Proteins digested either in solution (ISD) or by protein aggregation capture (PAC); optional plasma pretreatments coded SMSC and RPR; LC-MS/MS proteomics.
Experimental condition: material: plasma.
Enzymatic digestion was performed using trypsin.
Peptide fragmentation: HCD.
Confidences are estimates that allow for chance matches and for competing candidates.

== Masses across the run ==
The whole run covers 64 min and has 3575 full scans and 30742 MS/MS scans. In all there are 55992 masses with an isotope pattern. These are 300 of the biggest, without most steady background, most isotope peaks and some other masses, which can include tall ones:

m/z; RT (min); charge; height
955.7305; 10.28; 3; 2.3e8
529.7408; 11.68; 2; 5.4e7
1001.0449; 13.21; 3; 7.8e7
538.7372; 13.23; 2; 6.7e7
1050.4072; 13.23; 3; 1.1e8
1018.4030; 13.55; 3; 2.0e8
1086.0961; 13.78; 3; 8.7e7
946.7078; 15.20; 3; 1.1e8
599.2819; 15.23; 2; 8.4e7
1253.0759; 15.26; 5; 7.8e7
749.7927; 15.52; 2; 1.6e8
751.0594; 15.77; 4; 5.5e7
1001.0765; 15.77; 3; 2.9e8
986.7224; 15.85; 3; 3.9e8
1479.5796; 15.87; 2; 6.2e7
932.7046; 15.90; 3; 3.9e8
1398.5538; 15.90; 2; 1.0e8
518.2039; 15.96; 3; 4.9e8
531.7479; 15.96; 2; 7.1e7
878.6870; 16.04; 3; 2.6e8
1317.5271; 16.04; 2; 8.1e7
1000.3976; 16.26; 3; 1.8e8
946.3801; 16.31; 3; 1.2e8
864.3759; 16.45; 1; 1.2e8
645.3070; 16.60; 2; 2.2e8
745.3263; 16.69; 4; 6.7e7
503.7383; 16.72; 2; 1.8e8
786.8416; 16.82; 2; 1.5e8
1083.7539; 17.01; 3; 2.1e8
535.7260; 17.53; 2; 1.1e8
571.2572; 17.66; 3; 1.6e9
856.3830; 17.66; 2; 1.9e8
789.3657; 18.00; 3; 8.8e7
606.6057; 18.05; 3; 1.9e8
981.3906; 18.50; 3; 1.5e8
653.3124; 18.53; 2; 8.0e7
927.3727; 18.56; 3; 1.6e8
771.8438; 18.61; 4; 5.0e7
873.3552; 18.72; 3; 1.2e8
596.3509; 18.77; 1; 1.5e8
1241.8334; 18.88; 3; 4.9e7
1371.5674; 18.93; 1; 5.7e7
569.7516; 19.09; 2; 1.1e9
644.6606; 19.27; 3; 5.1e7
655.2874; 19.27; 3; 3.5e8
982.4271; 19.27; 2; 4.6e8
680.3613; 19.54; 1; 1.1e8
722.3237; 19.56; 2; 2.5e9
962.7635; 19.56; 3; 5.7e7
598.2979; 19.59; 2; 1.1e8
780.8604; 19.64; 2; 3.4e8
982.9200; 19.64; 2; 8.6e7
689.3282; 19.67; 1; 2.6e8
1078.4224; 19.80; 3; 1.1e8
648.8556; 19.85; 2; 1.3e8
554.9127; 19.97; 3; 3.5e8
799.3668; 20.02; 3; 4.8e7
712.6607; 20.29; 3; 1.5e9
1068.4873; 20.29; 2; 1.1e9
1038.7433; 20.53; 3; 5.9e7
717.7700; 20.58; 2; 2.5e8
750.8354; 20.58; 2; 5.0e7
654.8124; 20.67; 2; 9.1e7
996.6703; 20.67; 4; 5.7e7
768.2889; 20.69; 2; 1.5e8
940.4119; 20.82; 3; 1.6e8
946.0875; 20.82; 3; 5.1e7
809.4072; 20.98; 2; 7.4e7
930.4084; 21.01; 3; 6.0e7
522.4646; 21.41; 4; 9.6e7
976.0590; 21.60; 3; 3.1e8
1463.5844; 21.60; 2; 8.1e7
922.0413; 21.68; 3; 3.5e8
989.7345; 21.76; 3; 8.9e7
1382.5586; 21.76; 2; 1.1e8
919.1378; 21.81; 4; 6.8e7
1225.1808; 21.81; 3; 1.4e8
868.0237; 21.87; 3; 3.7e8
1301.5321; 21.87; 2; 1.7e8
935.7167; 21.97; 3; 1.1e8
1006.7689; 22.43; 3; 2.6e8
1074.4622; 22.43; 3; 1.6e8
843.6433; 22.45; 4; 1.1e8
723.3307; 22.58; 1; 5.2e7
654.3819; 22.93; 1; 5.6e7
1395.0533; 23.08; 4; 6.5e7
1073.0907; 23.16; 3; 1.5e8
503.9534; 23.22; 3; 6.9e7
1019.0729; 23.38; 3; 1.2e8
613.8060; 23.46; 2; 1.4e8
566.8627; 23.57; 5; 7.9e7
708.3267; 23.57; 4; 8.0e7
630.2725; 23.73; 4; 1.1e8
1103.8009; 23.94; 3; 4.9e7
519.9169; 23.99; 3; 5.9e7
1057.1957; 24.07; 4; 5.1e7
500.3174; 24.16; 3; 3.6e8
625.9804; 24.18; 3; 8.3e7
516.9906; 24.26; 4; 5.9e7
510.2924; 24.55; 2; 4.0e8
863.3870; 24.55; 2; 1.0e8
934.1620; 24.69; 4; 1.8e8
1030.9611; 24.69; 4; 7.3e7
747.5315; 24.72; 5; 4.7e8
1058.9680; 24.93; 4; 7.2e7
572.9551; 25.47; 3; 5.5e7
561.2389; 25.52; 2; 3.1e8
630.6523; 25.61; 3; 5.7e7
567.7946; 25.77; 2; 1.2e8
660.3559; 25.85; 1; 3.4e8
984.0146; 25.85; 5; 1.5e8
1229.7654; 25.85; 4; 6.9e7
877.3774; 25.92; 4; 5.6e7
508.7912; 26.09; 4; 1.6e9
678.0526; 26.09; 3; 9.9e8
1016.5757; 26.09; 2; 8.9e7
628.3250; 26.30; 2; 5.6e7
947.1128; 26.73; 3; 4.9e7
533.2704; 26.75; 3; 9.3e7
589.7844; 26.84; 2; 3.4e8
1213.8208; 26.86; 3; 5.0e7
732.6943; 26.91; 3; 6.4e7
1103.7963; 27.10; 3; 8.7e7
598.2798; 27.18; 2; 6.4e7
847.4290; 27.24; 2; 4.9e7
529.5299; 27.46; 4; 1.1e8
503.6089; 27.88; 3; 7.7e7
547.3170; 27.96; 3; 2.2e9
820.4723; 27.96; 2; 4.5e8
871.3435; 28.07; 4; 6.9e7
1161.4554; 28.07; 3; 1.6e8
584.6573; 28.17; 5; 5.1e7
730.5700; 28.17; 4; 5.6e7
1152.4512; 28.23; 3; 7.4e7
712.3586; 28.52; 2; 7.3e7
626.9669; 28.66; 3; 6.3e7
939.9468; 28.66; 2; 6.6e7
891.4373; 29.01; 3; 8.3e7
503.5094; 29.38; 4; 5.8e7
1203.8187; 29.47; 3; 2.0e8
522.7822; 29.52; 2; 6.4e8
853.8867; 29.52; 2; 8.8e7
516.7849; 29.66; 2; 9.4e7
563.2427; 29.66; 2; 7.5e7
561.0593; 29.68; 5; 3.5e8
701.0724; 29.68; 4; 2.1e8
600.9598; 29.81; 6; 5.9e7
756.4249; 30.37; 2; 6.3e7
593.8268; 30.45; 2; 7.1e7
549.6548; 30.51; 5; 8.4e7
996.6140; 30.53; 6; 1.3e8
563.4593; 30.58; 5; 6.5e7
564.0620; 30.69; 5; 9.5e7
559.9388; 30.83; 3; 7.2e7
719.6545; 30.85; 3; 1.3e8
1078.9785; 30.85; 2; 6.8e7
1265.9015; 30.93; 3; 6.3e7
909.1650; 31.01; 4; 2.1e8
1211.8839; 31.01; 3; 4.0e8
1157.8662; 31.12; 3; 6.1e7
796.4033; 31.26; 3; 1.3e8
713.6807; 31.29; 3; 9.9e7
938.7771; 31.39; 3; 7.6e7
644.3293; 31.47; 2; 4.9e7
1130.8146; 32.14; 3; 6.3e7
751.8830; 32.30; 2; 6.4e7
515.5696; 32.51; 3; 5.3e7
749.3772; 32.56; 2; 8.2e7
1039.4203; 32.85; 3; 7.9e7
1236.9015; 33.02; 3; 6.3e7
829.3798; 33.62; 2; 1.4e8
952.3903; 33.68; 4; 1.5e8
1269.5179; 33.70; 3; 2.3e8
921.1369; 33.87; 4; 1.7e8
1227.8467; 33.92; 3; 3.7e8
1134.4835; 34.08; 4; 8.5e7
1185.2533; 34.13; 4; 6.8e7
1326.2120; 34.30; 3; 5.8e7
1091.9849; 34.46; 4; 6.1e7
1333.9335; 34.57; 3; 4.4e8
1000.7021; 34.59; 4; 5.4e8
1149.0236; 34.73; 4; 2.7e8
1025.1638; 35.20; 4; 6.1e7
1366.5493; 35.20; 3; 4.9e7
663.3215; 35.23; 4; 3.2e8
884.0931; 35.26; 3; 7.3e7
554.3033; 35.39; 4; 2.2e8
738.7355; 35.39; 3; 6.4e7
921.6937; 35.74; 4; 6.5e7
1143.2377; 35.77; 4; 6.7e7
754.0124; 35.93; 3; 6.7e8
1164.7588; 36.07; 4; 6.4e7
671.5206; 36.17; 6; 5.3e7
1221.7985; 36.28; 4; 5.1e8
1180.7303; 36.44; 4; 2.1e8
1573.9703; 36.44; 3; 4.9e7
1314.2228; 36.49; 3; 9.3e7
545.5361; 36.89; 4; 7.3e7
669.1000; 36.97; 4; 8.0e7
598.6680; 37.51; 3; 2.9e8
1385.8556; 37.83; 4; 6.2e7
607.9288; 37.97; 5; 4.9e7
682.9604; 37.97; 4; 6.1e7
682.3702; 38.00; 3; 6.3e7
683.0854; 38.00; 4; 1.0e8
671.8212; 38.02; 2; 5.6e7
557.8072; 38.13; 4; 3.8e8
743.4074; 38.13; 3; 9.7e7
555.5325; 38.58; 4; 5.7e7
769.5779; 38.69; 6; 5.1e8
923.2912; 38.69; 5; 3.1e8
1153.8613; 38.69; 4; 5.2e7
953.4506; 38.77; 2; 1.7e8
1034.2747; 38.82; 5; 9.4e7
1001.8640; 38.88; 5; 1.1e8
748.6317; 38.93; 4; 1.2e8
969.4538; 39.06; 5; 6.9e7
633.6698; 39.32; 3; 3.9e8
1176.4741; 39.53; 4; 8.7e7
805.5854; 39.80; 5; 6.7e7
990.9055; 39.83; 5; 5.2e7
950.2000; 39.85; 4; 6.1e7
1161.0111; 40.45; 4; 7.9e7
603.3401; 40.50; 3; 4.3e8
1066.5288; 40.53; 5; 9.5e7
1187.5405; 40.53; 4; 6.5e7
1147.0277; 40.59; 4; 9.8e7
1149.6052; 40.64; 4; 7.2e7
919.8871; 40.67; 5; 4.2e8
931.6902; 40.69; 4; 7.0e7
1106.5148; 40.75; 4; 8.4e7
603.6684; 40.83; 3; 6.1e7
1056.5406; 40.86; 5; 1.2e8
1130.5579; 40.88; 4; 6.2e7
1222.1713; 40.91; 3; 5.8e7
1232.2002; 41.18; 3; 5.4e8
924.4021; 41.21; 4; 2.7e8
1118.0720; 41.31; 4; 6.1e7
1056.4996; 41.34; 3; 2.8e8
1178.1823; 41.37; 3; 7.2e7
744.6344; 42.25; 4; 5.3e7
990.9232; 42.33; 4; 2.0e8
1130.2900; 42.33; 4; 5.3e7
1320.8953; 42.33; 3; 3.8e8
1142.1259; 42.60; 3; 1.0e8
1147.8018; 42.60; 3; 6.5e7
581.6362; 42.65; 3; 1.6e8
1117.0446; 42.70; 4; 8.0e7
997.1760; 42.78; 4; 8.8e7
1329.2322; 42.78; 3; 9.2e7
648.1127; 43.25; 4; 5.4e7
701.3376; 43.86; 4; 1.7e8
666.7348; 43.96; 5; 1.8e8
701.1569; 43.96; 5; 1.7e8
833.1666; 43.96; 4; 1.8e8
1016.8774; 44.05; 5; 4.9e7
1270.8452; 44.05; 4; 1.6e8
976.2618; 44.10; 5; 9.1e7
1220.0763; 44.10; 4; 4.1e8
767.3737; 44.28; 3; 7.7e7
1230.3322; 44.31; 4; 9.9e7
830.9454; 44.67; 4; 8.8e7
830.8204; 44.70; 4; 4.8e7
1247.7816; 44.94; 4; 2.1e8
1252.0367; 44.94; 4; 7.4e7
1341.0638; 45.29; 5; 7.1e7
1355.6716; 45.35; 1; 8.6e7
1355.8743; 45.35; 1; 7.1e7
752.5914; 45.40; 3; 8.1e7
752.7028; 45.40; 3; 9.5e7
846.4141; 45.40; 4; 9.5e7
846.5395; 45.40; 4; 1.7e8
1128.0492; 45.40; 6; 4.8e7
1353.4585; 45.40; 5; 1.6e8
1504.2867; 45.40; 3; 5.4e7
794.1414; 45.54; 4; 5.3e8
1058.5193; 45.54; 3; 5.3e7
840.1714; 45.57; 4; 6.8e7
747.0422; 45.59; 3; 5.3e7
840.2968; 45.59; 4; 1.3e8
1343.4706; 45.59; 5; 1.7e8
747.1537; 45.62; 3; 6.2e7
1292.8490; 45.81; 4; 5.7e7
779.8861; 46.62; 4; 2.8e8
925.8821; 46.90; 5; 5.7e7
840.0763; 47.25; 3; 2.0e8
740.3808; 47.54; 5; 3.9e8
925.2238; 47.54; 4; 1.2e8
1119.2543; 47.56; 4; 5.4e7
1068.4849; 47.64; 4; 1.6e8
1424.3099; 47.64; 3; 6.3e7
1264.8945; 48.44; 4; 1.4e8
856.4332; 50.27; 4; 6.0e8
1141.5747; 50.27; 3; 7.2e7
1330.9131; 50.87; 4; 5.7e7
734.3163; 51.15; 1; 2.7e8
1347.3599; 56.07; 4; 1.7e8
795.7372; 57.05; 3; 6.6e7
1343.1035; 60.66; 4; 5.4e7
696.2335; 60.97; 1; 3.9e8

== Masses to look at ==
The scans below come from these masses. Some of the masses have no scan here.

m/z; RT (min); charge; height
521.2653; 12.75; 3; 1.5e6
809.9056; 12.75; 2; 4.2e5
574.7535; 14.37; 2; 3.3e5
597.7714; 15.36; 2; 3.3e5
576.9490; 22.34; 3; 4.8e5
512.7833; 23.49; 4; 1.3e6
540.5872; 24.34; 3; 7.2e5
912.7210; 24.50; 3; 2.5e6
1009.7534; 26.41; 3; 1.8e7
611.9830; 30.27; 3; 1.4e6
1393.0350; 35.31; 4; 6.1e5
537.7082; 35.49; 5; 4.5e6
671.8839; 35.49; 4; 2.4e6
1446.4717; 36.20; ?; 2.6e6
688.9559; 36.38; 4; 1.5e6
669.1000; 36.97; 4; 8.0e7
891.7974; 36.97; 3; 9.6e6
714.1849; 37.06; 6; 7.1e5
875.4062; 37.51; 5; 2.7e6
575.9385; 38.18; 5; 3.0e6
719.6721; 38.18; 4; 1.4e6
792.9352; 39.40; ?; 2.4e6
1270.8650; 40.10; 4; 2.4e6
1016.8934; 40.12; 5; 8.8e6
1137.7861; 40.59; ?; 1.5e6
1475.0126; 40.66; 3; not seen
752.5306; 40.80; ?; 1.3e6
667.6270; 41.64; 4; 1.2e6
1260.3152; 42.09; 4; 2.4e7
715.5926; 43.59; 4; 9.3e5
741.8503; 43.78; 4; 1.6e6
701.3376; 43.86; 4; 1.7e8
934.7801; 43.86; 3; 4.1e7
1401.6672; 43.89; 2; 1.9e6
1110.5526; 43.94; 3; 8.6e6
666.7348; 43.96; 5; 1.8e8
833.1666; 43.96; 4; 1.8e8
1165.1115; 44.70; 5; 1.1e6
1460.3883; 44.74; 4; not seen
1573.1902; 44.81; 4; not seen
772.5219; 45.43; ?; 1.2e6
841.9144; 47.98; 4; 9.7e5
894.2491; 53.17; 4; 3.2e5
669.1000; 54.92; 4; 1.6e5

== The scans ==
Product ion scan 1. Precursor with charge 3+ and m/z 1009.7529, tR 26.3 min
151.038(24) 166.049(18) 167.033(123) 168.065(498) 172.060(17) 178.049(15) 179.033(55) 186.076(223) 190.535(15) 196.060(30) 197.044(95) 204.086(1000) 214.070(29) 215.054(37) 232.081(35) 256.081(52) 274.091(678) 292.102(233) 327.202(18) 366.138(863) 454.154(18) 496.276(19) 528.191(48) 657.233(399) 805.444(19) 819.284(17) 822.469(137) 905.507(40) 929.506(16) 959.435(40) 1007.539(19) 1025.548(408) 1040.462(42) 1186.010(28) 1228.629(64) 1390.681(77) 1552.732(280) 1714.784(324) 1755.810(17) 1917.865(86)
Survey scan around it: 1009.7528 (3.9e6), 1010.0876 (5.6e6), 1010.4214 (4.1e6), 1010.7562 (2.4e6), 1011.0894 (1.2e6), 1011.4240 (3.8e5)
Possible identities: no reliable match

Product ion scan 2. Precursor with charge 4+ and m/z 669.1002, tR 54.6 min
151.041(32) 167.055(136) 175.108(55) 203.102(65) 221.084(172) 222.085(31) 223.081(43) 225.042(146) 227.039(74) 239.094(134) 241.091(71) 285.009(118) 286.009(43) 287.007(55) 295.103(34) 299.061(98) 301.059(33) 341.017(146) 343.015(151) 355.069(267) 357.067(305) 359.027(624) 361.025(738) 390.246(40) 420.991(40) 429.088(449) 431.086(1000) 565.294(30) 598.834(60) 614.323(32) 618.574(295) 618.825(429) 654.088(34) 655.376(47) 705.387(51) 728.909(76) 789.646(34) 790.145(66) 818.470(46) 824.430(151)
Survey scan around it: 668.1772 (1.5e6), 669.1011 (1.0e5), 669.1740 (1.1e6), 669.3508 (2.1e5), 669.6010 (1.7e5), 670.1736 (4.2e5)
Possible identities:
1. TTPPVLDSDGSFFLYSKLTVDKSR (90%)
Peak labels: 618.825 [y22++++ 13C], 618.574 [y22++++], 824.430 [y22+++], 728.909 [y12++], 203.102 [b2], 598.834 [y10++], 175.108 [a2], 705.387 [y6], 655.376 [y11++], 818.470 [y7], 390.246 [y3]

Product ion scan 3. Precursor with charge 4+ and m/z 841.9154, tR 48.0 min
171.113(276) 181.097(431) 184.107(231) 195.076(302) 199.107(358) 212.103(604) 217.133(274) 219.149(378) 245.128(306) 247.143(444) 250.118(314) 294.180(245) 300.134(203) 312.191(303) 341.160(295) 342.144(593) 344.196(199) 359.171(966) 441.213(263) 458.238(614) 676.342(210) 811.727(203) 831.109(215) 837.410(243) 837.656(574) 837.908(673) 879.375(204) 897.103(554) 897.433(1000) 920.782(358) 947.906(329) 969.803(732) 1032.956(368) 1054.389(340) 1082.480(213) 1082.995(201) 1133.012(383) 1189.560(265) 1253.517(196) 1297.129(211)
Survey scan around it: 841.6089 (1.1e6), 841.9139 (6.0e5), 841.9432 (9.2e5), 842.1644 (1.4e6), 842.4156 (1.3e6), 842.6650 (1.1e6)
Possible identities:
1. NPFVFAPTLLTVAVHFEEVAKSC(+57.02)C(+57.02)EEQNK (90%)
Peak labels: 897.433 [y23+++ 13C], 359.171 [b3], 969.803 [y25+++], 837.908 [precursor-NH3++++ 13C], 458.238 [b4], 212.103 [b2], 342.144 [b3-NH3], 837.656 [precursor-NH3++++], 897.103 [y23+++], 247.143 [internal FV], 181.097 [internal PT-H2O], 1133.012 [y19++], 219.149 [internal FV-CO], 1032.956 [y17++], 920.782 [y24+++], 199.107 [internal PT], 1054.389 [y8], 947.906 [y15++], 245.128 [internal PF], 312.191 [internal PTL], 195.076 [b2-NH3], 341.160 [b3-H2O], 171.113 [internal VA], 217.133 [internal PF-CO], 1189.560 [y20++], 441.213 [b4-NH3], 294.180 [internal PTL-H2O], 837.410 [precursor-H2O++++], 184.107 [a2], 1082.480 [y18++], 676.342 [b6], 879.375 [y14++], 344.196 [internal PFV], 1253.517 [y10]

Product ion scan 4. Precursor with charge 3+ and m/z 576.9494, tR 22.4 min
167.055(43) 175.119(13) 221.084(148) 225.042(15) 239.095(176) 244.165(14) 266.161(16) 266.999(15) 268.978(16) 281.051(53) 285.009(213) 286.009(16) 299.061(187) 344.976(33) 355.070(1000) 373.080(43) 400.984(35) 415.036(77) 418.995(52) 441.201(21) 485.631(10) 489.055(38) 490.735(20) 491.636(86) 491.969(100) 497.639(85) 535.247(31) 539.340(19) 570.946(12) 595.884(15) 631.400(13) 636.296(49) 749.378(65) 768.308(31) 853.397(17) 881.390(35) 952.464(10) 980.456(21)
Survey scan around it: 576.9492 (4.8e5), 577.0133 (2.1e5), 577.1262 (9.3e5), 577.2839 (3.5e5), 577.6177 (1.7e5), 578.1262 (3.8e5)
Possible identities:
1. YRC(+57.02)SSNLVLTGSSER (90%)
Peak labels: 749.378 [y7], 636.296 [y6], 881.390 [b7], 768.308 [b6], 535.247 [y5], 980.456 [b8], 441.201 [b7++], 490.735 [b8++], 853.397 [a7], 175.119 [y1], 570.946 [precursor-H2O+++], 952.464 [a8]

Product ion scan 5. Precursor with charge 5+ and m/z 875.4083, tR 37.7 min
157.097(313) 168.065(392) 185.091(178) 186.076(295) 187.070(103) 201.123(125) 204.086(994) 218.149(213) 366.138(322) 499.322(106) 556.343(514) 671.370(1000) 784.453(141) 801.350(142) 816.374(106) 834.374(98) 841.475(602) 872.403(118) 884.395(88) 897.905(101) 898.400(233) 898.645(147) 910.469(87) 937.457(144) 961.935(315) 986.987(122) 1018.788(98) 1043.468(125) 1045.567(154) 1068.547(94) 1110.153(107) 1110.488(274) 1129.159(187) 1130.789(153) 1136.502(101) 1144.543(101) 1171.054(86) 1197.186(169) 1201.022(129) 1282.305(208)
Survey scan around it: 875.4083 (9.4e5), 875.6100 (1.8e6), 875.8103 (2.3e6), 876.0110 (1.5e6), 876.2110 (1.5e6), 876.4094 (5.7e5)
Possible identities:
1. SPPEISHGVVAHMSDSYQYGEEVTYKC(+57.02)FEGFGIDGPAIAK (90%)
Peak labels: 671.370 [y7], 841.475 [y9], 556.343 [y6], 961.935 [b18++], 157.097 [a2], 1110.488 [b29+++ 13C], 218.149 [y2], 1129.159 [b30+++], 185.091 [b2], 1197.186 [b32+++], 1045.567 [y11], 937.457 [y17++], 784.453 [y8], 1201.022 [b22++], 1043.468 [b19++], 201.123 [y2-NH3], 986.987 [y18++], 1110.153 [b29+++], 499.322 [y5], 816.374 [b16++], 187.070 [internal GE], 897.905 [b17++], 1136.502 [b21++], 1144.543 [y21++]

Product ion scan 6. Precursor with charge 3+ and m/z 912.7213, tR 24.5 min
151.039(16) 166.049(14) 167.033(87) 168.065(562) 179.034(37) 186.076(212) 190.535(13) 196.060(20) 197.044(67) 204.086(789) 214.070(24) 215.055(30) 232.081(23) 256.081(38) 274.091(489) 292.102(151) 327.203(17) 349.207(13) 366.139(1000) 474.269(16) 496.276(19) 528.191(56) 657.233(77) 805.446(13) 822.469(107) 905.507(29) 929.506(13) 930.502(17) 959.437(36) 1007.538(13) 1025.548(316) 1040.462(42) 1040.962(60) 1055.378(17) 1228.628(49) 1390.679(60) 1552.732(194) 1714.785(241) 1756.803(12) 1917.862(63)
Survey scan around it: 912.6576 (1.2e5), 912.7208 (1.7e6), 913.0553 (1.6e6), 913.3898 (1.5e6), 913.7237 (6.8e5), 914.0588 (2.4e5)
Possible identities:
1. VLN(+1913.68)FTTK (90%)
Peak labels: 366.139 [oxonium HexHexNAc], 204.086 [oxonium HexNAc], 168.065 [oxonium HexNAc-2H2O], 274.091 [oxonium NeuAc-H2O], 1025.548 [Y1], 1714.785 [Y5], 186.076 [oxonium HexNAc-H2O], 1552.732 [Y4], 292.102 [oxonium NeuAc], 822.469 [Y0], 657.233 [oxonium HexHexNAcNeuAc], 1390.679 [Y3], 528.191 [oxonium Hex2HexNAc], 1228.628 [Y2], 496.276 [y4], 327.203 [b3], 474.269 [b4], 349.207 [y3]

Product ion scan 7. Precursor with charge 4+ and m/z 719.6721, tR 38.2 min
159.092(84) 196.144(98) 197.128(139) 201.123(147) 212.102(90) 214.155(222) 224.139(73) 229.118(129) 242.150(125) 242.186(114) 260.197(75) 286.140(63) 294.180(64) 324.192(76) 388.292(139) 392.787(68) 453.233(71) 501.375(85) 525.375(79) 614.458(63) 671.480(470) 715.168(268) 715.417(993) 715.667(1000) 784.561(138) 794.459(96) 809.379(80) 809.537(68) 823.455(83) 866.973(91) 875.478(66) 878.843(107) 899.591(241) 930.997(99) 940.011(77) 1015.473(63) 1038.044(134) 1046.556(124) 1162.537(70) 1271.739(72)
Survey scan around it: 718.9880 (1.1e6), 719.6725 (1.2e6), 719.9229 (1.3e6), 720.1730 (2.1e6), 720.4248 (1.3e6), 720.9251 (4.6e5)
Possible identities:
1. QLVEIEKVVLHPNYSQVDIGLIKLK (90%)
Peak labels: 715.667 [precursor-NH3++++ 13C], 715.417 [precursor-NH3++++], 671.480 [y6], 715.168 [precursor-H2O++++], 899.591 [y8], 214.155 [a2], 201.123 [internal VE-CO], 388.292 [y3], 784.561 [y7], 1038.044 [b18-NH3++], 229.118 [internal VE], 242.150 [b2], 1046.556 [b18++], 242.186 [y2-H2O], 878.843 [y23+++], 930.997 [b16-NH3++], 794.459 [y14++], 866.973 [b15-NH3++], 212.102 [internal PN], 501.375 [y4], 823.455 [b7-NH3], 324.192 [b3-NH3], 260.197 [y2], 224.139 [b2-H2O], 1271.739 [b11-NH3], 453.233 [b4-NH3], 392.787 [y7++], 875.478 [b15++], 286.140 [internal DIG], 614.458 [y5]

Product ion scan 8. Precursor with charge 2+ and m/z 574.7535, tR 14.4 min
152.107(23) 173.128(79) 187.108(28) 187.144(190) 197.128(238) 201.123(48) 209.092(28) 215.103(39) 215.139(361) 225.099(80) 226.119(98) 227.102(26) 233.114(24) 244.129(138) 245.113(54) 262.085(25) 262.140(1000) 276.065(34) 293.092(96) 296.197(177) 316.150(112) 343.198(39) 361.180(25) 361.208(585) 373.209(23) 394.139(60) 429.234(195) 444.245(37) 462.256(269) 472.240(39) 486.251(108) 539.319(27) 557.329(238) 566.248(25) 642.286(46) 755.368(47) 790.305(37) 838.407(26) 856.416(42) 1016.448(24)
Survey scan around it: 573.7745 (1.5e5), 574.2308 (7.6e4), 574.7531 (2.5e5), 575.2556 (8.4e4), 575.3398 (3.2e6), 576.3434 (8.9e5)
Possible identities:
1. SHSTQTLTC(+57.02)N (90%)
Peak labels: 293.092 [y2], 225.099 [b2], 394.139 [y3], 755.368 [b7], 642.286 [b6], 856.416 [b8], 276.065 [y2-NH3], 838.407 [b8-H2O], 1016.448 [b9]

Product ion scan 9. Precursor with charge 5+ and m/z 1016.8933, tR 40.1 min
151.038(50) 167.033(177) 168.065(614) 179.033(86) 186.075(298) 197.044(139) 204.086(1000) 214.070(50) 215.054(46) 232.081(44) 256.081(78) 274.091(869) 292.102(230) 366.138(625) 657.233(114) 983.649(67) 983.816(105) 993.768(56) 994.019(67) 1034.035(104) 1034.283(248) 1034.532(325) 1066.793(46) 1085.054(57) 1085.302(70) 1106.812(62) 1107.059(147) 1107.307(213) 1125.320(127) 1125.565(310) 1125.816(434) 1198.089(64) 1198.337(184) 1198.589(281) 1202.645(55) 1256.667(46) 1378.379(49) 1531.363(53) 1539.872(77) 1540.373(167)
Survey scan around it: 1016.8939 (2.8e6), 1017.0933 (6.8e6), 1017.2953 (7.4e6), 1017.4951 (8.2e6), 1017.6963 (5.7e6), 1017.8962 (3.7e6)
Possible identities: no reliable match

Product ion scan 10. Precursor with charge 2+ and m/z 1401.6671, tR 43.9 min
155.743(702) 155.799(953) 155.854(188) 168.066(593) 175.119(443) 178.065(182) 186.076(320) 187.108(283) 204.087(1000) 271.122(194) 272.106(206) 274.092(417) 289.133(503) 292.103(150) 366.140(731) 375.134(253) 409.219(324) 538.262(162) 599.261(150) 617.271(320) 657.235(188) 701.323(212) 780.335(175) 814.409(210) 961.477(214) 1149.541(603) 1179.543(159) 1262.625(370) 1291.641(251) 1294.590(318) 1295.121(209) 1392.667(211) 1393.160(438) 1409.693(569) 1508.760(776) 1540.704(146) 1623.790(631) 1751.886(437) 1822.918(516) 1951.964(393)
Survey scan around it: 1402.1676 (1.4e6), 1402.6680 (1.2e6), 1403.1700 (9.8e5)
Possible identities:
1. DVC(+57.02)KNYAEAKDVFLGMFLYEYAR (99%)
Peak labels: 1508.760 [y12], 1623.790 [y13], 1149.541 [y9], 1409.693 [y11], 1822.918 [y15], 289.133 [internal C(+57.02)K], 175.119 [y1], 1393.160 [precursor-NH3++], 1751.886 [y14], 1951.964 [y16], 1262.625 [y10], 409.219 [y3], 617.271 [b5], 187.108 [a2], 375.134 [b3], 961.477 [y7], 701.323 [y5], 1392.667 [precursor-H2O++], 814.409 [y6], 780.335 [b6], 538.262 [y4], 1179.543 [b10], 599.261 [b5-H2O], 1540.704 [b13]

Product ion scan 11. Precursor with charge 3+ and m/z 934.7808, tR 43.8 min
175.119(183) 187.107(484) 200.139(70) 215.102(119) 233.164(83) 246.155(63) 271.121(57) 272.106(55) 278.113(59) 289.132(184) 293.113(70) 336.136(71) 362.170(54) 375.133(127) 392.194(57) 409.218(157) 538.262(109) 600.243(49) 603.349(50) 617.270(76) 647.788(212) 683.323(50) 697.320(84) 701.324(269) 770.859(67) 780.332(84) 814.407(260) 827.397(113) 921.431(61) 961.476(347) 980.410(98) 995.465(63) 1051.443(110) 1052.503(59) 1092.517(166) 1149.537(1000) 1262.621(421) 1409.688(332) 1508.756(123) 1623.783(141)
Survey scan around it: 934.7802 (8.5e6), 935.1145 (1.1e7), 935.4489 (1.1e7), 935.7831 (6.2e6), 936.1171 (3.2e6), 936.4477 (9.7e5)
The same neutral mass as scan 10, at another charge and at about the same time. The peaks in common include that scan's y5, y6, y7, y9, y10, y11, y12 and y13.
Possible identities:
1. DVC(+57.02)KNYAEAKDVFLGMFLYEYAR (99%)
Peak labels: 1149.537 [y9], 187.107 [a2], 1262.621 [y10], 961.476 [y7], 1409.688 [y11], 701.324 [y5], 814.407 [y6], 647.788 [b11++], 289.132 [internal C(+57.02)K], 175.119 [y1], 1092.517 [y8], 409.218 [y3], 1623.783 [y13], 375.133 [b3], 1508.756 [y12], 215.102 [b2], 827.397 [b14++], 1051.443 [b9], 538.262 [y4], 980.410 [b8], 697.320 [b12++], 780.332 [b6], 617.270 [b5], 336.136 [internal GMF], 200.139 [internal AK], 293.113 [internal YE], 770.859 [b13++], 246.155 [y2], 921.431 [b16++], 278.113 [internal NY], 392.194 [y3-NH3], 362.170 [internal DVF], 600.243 [b5-NH3]

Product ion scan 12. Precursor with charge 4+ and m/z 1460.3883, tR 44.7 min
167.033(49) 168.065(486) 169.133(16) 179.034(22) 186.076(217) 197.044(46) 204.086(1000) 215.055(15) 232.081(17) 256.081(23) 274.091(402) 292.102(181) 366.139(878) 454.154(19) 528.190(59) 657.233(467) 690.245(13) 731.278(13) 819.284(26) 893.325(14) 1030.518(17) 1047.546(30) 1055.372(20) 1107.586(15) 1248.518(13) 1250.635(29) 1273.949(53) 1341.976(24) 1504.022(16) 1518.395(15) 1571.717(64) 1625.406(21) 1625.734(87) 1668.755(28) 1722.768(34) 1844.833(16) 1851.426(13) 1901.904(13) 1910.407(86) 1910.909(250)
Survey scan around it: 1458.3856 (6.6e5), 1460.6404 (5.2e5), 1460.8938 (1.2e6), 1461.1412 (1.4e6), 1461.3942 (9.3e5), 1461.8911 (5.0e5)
Possible identities: unknown

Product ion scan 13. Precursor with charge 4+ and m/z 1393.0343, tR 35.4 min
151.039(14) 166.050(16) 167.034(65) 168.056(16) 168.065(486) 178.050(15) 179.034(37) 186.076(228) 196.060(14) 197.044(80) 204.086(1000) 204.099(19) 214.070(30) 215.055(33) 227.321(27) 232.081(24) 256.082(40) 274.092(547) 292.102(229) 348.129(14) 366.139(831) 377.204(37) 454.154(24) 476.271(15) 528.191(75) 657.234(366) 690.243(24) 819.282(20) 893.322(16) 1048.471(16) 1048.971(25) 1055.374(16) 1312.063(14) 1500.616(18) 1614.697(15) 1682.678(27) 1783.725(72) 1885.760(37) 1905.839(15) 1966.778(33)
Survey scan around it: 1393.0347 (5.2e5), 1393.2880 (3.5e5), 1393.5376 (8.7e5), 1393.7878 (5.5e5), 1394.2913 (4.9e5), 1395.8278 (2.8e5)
Possible identities: no reliable match

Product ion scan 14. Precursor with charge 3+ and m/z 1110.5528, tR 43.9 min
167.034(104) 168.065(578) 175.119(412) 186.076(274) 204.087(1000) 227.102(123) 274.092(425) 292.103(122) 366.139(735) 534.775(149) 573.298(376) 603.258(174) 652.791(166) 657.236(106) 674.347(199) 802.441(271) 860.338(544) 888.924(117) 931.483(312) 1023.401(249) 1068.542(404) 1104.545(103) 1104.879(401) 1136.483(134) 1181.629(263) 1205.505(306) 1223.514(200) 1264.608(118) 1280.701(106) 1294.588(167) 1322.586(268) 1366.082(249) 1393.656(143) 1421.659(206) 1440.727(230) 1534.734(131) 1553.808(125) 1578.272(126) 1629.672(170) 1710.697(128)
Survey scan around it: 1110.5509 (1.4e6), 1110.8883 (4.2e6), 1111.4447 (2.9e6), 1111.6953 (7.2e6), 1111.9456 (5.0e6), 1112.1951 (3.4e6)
Possible identities:
1. RMPC(+57.02)AEDYLSVVLNQLC(+57.02)VLHEKTPVSDR (99%)
Peak labels: 860.338 [b7], 175.119 [y1], 1068.542 [y9], 1104.879 [precursor-NH3+++], 573.298 [y5], 931.483 [y8], 1205.505 [b10-H2O], 802.441 [y7], 1322.586 [b11], 1181.629 [y10], 1023.401 [b8], 1440.727 [y12], 1421.659 [b12], 1223.514 [b10], 674.347 [y6], 603.258 [b10-H2O++], 1294.588 [a11], 652.791 [b11-H2O++], 534.775 [y9++], 1393.656 [a12], 1136.483 [b9], 1534.734 [b13], 1578.272 [b27++], 1553.808 [y13], 1264.608 [b21++], 888.924 [b15++], 1280.701 [y11], 1104.545 [precursor-H2O+++]

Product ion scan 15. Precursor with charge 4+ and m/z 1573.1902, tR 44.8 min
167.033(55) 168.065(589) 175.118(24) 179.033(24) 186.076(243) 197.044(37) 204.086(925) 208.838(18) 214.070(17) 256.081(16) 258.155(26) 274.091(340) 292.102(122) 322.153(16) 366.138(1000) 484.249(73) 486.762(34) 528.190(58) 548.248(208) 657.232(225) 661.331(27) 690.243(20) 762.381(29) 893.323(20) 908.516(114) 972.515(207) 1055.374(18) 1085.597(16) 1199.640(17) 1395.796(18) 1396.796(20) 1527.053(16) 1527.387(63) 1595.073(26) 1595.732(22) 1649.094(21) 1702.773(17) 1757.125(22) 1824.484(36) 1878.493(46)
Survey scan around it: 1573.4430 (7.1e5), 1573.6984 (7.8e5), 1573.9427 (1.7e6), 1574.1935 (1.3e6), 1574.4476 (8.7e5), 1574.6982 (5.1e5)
Possible identities: unknown

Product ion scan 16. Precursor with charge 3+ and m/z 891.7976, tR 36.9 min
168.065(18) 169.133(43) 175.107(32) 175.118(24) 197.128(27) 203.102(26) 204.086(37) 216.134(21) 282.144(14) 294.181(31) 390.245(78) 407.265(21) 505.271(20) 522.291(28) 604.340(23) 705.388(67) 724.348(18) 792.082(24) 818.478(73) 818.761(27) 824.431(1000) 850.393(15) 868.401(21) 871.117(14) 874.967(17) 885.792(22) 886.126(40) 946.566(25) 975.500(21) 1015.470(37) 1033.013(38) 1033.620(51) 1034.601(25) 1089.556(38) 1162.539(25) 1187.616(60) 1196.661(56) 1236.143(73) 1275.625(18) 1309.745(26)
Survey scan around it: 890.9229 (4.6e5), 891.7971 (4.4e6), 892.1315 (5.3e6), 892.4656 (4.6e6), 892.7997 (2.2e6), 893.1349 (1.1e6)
The same neutral mass as scan 2, at another charge, but 18 min earlier. Recurring here: scan 2's b2, y3, y6, y7 and y22+++.
Possible identities:
1. TTPPVLDSDGSFFLYSKLTVDKSR (99%)
Peak labels: 824.431 [y22+++], 390.245 [y3], 818.478 [y7], 1236.143 [y22++], 705.388 [y6], 1187.616 [y21++], 1196.661 [y10], 886.126 [precursor-NH3+++], 1033.013 [y18++], 1089.556 [y19++], 175.107 [a2], 294.181 [internal PPV], 522.291 [internal PPVLD], 1309.745 [y11], 203.102 [b2], 946.566 [y8], 175.118 [y1], 792.082 [y21+++], 604.340 [y5], 885.792 [precursor-H2O+++], 975.500 [y17++], 407.265 [internal PPVL], 505.271 [y4], 282.144 [b3-H2O]

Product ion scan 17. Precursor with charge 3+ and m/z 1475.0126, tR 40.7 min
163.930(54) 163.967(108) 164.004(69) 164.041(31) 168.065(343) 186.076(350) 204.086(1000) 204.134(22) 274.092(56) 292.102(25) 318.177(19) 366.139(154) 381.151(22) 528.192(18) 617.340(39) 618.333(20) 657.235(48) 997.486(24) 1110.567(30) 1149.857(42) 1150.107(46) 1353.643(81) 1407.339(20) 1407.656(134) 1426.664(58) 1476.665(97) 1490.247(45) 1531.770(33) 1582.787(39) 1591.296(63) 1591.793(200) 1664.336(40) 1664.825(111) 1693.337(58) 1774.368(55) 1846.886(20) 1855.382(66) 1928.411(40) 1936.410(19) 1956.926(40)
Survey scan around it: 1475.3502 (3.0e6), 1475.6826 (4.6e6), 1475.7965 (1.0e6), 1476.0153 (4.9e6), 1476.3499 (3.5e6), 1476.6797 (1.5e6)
Possible identities:
1. EEQYNSTYRVVSVLTVLHQDWLNGK carrying about 1445 Da of N-glycan of unsettled composition (90%)
Peak labels: 204.086 [oxonium HexNAc], 186.076 [oxonium HexNAc-H2O], 168.065 [oxonium HexNAc-2H2O], 1591.793 [Y1++ 13C], 366.139 [oxonium HexHexNAc], 1664.825 [Y1+Fuc++ 13C], 1591.296 [Y1++], 1664.336 [Y1+Fuc++], 617.340 [y5], 1110.567 [y9], 997.486 [y8], 381.151 [internal HQD], 204.134 [y2], 318.177 [y3], 528.192 [oxonium Hex2HexNAc]

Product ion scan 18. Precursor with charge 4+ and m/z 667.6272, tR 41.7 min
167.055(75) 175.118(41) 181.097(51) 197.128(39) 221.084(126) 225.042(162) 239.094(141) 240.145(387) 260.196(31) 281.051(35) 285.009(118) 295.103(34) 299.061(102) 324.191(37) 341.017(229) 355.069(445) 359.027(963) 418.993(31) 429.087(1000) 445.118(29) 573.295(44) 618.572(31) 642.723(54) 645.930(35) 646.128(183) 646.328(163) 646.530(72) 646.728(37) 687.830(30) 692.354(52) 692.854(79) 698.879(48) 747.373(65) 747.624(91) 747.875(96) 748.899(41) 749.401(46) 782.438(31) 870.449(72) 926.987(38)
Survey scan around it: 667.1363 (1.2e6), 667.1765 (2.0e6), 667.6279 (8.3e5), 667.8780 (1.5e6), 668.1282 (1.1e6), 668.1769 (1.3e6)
Possible identities:
1. (-17.03)-QLVEIEKVVLHPNYHQVDIGLIK (60%)
2. another sequence or form (40%)
Peak labels: 698.879 [y12++], 197.128 [a2], 324.191 [b3], 260.196 [y2]

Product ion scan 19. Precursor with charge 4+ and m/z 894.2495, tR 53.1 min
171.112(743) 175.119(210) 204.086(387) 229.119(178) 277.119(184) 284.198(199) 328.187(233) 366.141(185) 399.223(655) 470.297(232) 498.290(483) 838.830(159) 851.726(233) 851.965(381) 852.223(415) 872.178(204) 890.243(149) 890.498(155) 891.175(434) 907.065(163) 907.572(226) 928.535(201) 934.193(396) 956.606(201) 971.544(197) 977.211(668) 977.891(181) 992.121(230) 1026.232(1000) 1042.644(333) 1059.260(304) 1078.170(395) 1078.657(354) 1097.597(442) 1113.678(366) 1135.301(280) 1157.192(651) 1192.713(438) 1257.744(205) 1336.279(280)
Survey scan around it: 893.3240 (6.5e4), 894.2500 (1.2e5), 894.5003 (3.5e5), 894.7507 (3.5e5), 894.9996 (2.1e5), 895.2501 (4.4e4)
Possible identities:
1. AVLDVFEEGTEASAATAVKITLLSALVETRTIVR (99%)
Peak labels: 1026.232 [y29+++], 171.112 [b2], 977.211 [y28+++], 399.223 [b4], 1157.192 [y22++], 498.290 [b5], 1097.597 [y31+++], 1192.713 [y23++], 891.175 [y26+++], 934.193 [y27+++], 1078.170 [y20++], 1113.678 [y21++], 1042.644 [y19++], 1059.260 [y30+++], 1135.301 [y32+++], 1336.279 [y26++], 328.187 [internal VLD], 851.726 [y32++++], 470.297 [a5], 992.121 [y18++], 907.572 [y16++ 13C], 175.119 [y1], 872.178 [y25+++], 956.606 [y17++], 284.198 [b3], 277.119 [internal FE], 229.119 [internal LD], 907.065 [y16++]

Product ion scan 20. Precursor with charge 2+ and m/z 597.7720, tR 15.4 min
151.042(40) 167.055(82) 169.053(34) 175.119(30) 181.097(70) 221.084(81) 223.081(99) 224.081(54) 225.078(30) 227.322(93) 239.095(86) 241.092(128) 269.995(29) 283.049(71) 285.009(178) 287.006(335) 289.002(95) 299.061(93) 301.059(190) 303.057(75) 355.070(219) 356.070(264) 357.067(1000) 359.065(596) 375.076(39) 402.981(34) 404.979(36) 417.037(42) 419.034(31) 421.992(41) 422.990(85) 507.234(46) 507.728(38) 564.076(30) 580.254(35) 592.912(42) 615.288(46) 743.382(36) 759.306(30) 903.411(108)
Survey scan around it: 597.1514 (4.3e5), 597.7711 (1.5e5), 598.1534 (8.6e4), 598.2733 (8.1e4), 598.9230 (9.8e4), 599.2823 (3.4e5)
Possible identities:
1. YQC(+57.02)KNYYR (90%)
Peak labels: 903.411 [y6], 615.288 [y4], 507.728 [y7-NH3++], 743.382 [y5], 580.254 [b4], 175.119 [y1]

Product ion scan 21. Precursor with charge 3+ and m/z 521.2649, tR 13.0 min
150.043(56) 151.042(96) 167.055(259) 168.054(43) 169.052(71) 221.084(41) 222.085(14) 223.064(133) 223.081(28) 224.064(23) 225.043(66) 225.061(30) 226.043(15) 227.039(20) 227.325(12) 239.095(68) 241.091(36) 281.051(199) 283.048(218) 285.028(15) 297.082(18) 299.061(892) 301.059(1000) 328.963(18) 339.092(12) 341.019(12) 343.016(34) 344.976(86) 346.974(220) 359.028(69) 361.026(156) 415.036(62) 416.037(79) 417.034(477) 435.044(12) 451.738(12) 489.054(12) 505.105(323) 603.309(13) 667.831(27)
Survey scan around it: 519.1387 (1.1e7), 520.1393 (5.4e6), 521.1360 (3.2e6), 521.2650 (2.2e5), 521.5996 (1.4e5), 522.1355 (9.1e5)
Possible identities:
1. AGVETTTPSKQSNNK (60%)
2. another sequence or form (40%)
Peak labels: 667.831 [y12++], 603.309 [y11++], 451.738 [y8++]

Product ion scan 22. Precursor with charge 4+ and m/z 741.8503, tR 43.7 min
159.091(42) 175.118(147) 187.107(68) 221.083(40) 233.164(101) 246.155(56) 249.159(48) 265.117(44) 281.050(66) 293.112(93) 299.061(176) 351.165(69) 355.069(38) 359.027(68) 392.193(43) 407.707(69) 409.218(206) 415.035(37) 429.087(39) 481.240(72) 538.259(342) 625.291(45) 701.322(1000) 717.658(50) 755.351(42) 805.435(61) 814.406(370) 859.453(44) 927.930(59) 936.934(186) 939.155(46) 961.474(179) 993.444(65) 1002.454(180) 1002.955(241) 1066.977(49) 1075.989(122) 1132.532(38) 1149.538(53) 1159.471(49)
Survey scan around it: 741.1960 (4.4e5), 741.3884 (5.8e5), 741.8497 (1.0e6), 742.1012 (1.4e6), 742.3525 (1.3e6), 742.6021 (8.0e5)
Possible identities:
1. DVC(+57.02)K(+162.05)NYAEAKDVFLGMFLYEYAR (20%)
2. DVC(+57.02)KNYAEAK(+162.05)DVFLGMFLYEYAR (10%)
3. another sequence or form (70%)
Localization is not certain.
Peak labels (top candidate): 701.322 [y5], 814.406 [y6], 538.259 [y4], 1002.955 [b16++ 13C], 409.218 [y3], 936.934 [b15++], 1002.454 [b16++], 961.474 [y7], 175.118 [y1], 1075.989 [b17++], 293.112 [internal YE], 481.240 [y7++], 351.165 [y5++], 407.707 [y6++], 187.107 [a2], 993.444 [b16-H2O++], 927.930 [b15-H2O++], 246.155 [y2], 1149.538 [y9], 717.658 [b17+++], 1066.977 [b17-H2O++], 265.117 [internal YE-CO], 392.193 [y3-NH3], 755.351 [b18+++], 1132.532 [b18++]

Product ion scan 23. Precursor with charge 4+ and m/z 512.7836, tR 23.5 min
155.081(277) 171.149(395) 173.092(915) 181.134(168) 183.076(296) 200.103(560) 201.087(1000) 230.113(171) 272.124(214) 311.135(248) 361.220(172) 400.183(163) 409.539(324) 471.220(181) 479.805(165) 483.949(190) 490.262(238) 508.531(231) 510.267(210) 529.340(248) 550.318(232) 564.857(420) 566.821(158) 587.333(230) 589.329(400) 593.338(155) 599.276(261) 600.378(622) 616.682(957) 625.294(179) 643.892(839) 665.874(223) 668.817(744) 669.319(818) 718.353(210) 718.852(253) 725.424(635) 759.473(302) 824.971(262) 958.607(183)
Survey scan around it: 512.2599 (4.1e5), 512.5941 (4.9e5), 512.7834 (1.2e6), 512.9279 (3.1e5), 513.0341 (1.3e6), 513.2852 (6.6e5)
Possible identities:
1. AEAQAQYSAAVAKGKSAGLVK (99%)
Peak labels: 201.087 [b2], 616.682 [y19+++], 173.092 [a2], 643.892 [y14++], 725.424 [y15++], 600.378 [y13++], 200.103 [internal AQ], 564.857 [y12++], 759.473 [y8], 183.076 [b2-H2O], 824.971 [y17++], 599.276 [b6], 529.340 [y11++], 550.318 [y17+++], 508.531 [precursor-NH3++++], 272.124 [b3], 483.949 [y15+++], 958.607 [y10], 471.220 [b5], 230.113 [internal SAA], 479.805 [y10++], 400.183 [b4]

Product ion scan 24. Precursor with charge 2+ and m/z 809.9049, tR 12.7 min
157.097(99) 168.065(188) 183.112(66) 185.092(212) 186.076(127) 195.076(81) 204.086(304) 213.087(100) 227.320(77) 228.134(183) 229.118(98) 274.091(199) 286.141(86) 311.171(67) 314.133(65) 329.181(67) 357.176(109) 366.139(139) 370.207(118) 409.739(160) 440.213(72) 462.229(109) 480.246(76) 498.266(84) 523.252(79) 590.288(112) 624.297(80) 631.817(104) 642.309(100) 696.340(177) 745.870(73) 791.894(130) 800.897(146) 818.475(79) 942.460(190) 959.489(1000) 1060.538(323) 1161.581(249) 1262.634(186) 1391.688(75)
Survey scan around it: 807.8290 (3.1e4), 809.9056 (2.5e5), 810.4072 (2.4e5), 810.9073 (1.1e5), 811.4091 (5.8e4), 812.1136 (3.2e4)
Possible identities:
1. AGVETTTPSK(+57.02)QSNNK (70%)
2. another sequence or form (30%)
Peak labels: 959.489 [y8], 1060.538 [y9], 1161.581 [y10], 185.092 [internal PS], 942.460 [y8-NH3], 1262.634 [y11], 228.134 [b3], 696.340 [y12++], 800.897 [precursor-H2O++], 370.207 [internal PSK(+57.02)], 590.288 [y5], 357.176 [b4], 462.229 [y4], 631.817 [y11++], 642.309 [b7-H2O], 157.097 [internal GV], 229.118 [internal VE], 286.141 [internal GVE], 498.266 [internal PSK(+57.02)Q], 480.246 [y8++], 745.870 [y13++], 440.213 [b5-H2O], 329.181 [a4]

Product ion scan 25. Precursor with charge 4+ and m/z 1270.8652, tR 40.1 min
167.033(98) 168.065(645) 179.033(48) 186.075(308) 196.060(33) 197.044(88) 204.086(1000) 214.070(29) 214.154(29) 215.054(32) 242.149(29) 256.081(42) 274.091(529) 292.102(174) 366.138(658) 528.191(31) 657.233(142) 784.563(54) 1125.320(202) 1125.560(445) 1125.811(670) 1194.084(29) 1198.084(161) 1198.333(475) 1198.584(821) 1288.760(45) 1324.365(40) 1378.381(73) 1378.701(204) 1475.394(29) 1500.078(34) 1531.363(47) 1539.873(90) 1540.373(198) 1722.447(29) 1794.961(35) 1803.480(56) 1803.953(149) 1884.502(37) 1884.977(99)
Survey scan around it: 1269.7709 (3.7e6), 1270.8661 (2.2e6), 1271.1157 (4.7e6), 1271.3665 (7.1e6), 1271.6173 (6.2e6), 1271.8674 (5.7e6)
Possible identities: none found

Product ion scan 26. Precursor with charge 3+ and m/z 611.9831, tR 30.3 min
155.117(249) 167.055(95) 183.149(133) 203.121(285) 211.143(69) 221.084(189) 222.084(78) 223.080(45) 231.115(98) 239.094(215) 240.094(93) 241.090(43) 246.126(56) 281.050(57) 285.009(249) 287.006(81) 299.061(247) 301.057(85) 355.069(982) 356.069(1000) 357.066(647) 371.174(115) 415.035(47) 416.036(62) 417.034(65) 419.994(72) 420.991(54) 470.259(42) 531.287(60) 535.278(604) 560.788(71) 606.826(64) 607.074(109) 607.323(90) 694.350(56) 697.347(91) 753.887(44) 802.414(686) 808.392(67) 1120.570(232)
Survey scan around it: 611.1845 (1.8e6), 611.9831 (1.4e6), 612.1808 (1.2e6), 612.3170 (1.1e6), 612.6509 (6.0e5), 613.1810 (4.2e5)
Possible identities:
1. VMPIC(+57.02)LPSKNYAEVGR (90%)
Peak labels: 802.414 [y14++], 535.278 [y14+++], 203.121 [a2], 1120.570 [y10], 371.174 [internal PIC(+57.02)], 231.115 [b2], 697.347 [y12++], 560.788 [y10++], 808.392 [y7], 531.287 [y5], 694.350 [y6], 753.887 [y13++]

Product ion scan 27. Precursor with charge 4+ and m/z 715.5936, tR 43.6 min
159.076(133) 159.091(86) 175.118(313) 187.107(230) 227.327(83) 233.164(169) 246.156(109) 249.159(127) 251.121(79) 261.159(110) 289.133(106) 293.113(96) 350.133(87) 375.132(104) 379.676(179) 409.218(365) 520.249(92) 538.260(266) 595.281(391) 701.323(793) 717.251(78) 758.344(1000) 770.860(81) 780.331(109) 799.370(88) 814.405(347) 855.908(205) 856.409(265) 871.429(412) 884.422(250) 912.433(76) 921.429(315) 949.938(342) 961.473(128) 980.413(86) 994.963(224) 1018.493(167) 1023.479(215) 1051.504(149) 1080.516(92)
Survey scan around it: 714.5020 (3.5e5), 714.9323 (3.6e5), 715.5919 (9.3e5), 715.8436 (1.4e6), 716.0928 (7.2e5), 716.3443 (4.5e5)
Possible identities:
1. DVC(+57.02)KNYAEAK(+57.02)DVFLGMFLYEYAR (45%)
2. DVC(+57.02)KNYAEAKD(+57.02)VFLGMFLYEYAR (10%)
3. DVC(+57.02)KNYAEAKDVFLGMFLYE(+57.02)YAR (10%)
4. another sequence or form (35%)
Localization is not certain.
Peak labels (top candidate): 701.323 [y5], 409.218 [y3], 814.405 [y6], 949.938 [b16++], 175.118 [y1], 538.260 [y4], 856.409 [b14++ 13C], 884.422 [b15++], 187.107 [a2], 1023.479 [b17++], 855.908 [b14++], 233.164 [internal FL-CO], 961.473 [y7], 261.159 [internal FL], 246.156 [y2], 780.331 [b6], 289.133 [internal C(+57.02)K], 375.132 [b3], 293.113 [internal YE], 520.249 [y4-H2O], 799.370 [b13++], 980.413 [b8]

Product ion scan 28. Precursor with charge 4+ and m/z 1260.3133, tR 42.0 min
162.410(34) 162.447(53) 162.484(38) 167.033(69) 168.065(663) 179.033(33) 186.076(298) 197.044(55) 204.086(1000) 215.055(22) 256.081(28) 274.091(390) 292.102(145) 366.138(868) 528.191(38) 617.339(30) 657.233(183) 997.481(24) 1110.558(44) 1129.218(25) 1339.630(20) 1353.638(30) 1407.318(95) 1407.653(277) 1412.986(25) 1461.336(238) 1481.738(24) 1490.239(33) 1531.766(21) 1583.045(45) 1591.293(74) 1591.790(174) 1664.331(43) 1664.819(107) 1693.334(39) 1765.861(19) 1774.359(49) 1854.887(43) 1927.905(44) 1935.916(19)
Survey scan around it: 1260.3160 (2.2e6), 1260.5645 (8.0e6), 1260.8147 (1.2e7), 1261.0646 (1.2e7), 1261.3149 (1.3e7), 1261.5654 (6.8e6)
Possible identities: no reliable match

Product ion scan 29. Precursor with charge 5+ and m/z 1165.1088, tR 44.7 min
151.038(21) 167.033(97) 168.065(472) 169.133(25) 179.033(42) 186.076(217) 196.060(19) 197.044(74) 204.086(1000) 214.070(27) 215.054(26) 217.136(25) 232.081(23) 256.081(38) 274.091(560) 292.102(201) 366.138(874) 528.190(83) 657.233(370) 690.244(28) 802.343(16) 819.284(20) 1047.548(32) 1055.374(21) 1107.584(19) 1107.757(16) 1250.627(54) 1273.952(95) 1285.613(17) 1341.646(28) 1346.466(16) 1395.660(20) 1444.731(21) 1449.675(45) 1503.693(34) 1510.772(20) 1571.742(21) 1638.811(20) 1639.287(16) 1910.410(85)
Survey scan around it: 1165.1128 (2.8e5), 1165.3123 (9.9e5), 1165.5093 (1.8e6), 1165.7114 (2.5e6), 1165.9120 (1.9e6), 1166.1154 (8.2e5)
Possible identities: none found

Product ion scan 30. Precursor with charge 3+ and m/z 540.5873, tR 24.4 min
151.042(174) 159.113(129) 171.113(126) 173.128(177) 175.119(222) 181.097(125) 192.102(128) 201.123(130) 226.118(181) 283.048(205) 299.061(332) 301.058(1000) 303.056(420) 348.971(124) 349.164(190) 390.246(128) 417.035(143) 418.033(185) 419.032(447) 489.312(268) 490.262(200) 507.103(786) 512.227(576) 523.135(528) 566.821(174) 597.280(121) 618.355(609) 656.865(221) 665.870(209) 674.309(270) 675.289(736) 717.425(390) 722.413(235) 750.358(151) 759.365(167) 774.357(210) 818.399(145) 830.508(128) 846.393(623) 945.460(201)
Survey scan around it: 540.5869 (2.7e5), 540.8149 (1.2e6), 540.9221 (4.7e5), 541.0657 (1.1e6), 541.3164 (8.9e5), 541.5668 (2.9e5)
Possible identities:
1. SLRSDDTAVYYCAR (99%)
Peak labels: 675.289 [y5], 846.393 [b8], 512.227 [y4], 674.309 [b6], 175.119 [y1], 774.357 [y6], 945.460 [b9], 349.164 [y3], 173.128 [a2], 818.399 [a8], 201.123 [b2]

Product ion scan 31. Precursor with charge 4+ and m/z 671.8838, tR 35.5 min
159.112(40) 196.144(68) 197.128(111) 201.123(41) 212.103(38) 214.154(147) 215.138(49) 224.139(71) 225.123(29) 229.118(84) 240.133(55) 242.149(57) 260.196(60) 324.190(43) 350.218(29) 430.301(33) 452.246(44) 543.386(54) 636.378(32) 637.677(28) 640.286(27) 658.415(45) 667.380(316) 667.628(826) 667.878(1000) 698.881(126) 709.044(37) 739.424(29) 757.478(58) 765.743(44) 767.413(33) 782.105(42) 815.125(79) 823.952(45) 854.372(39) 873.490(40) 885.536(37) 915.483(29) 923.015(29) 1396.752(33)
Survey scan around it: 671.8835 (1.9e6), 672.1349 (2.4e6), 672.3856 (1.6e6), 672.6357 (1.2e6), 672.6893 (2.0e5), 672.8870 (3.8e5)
Possible identities:
1. QLVEIEKVVLHPNYHQVDIGLIK (99%)
Peak labels: 667.878 [precursor-NH3++++ 13C], 667.628 [precursor-NH3++++], 667.380 [precursor-H2O++++], 214.154 [a2], 698.881 [y12++], 229.118 [internal VE], 815.125 [y21+++], 224.139 [b2-H2O], 260.196 [y2], 757.478 [y7], 242.149 [b2], 543.386 [y5], 823.952 [y14++], 658.415 [y6], 452.246 [b4-H2O], 324.190 [b3-NH3], 782.105 [y20+++], 201.123 [internal VE-CO], 873.490 [y15++], 212.103 [internal PN], 885.536 [y8], 1396.752 [y12], 430.301 [y4], 767.413 [y13++], 225.123 [b2-NH3], 923.015 [y16++], 350.218 [internal VLH], 640.286 [internal PNYHQ]

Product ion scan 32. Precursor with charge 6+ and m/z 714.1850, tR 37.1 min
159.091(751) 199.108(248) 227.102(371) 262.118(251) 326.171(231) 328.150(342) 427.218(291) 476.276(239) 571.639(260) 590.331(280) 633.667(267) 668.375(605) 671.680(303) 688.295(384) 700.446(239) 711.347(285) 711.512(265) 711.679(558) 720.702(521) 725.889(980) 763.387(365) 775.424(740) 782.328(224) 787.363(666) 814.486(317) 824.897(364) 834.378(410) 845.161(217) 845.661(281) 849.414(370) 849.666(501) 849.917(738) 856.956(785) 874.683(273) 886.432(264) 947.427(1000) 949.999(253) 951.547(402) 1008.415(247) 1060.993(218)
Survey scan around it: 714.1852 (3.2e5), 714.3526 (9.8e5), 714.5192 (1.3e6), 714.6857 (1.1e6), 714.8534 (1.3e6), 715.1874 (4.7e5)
Possible identities:
1. TPEVTC(+57.02)VVVDVSHEDPEVQFNWYVDGVEVHNAKTKPR (99%)
Peak labels: 947.427 [b17++], 725.889 [y13++], 856.956 [y15++], 159.091 [imm W], 775.424 [y14++], 787.363 [b7], 668.375 [y12++], 711.679 [precursor-NH3^6 13C2], 720.702 [y18+++], 834.378 [b15++], 951.547 [y8], 688.295 [b6], 227.102 [internal PE], 763.387 [y19+++], 328.150 [b3], 814.486 [y7], 671.680 [y17+++], 427.218 [b4], 711.347 [precursor-NH3^6], 590.331 [y10++], 633.667 [y16+++], 711.512 [precursor-NH3^6 13C], 886.432 [b8], 571.639 [y15+++], 949.999 [y16++], 262.118 [internal FN], 199.108 [b2], 476.276 [y8++], 700.446 [y6], 326.171 [internal PEV], 1060.993 [b19++]

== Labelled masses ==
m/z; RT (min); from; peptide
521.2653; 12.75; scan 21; AGVETTTPSKQSNNK (uncertain)
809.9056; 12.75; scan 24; AGVETTTPSK(+57.02)QSNNK (uncertain)
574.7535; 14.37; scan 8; SHSTQTLTC(+57.02)N
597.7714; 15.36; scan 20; YQC(+57.02)KNYYR
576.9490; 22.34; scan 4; YRC(+57.02)SSNLVLTGSSER
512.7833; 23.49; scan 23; AEAQAQYSAAVAKGKSAGLVK
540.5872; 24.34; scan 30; SLRSDDTAVYYCAR
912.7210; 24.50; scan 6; VLN(+1913.68)FTTK
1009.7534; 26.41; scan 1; unknown
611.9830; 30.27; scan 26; VMPIC(+57.02)LPSKNYAEVGR
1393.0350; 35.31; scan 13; unknown
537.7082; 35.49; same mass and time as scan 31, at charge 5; QLVEIEKVVLHPNYHQVDIGLIK
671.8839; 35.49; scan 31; QLVEIEKVVLHPNYHQVDIGLIK
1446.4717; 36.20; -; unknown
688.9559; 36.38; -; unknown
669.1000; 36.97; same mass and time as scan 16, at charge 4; TTPPVLDSDGSFFLYSKLTVDKSR
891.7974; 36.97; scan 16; TTPPVLDSDGSFFLYSKLTVDKSR
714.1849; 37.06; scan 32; TPEVTC(+57.02)VVVDVSHEDPEVQFNWYVDGVEVHNAKTKPR
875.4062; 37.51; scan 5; SPPEISHGVVAHMSDSYQYGEEVTYKC(+57.02)FEGFGIDGPAIAK
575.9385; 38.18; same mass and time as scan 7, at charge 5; QLVEIEKVVLHPNYSQVDIGLIKLK
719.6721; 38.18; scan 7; QLVEIEKVVLHPNYSQVDIGLIKLK
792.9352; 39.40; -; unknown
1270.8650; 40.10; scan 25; unknown
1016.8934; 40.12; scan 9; unknown
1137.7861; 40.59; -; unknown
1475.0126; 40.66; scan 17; EEQYNSTYRVVSVLTVLHQDWLNGK, glycosylated (about 1445 Da of glycan, composition uncertain)
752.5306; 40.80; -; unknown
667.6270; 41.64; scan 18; (-17.03)-QLVEIEKVVLHPNYHQVDIGLIK (uncertain)
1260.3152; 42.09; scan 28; unknown
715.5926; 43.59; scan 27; DVC(+57.02)KNYAEAK(+57.02)DVFLGMFLYEYAR (only a guess)
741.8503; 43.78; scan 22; DVC(+57.02)K(+162.05)NYAEAKDVFLGMFLYEYAR (only a guess)
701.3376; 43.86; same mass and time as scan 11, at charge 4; DVC(+57.02)KNYAEAKDVFLGMFLYEYAR
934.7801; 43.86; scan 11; DVC(+57.02)KNYAEAKDVFLGMFLYEYAR
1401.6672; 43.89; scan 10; DVC(+57.02)KNYAEAKDVFLGMFLYEYAR
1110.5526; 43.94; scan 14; RMPC(+57.02)AEDYLSVVLNQLC(+57.02)VLHEKTPVSDR
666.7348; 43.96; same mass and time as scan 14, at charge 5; RMPC(+57.02)AEDYLSVVLNQLC(+57.02)VLHEKTPVSDR
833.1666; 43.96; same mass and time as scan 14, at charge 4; RMPC(+57.02)AEDYLSVVLNQLC(+57.02)VLHEKTPVSDR
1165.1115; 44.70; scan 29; unknown
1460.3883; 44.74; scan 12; unknown
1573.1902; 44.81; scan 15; unknown
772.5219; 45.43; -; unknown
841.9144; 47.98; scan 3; NPFVFAPTLLTVAVHFEEVAKSC(+57.02)C(+57.02)EEQNK
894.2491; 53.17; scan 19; AVLDVFEEGTEASAATAVKITLLSALVETRTIVR
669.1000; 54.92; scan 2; TTPPVLDSDGSFFLYSKLTVDKSR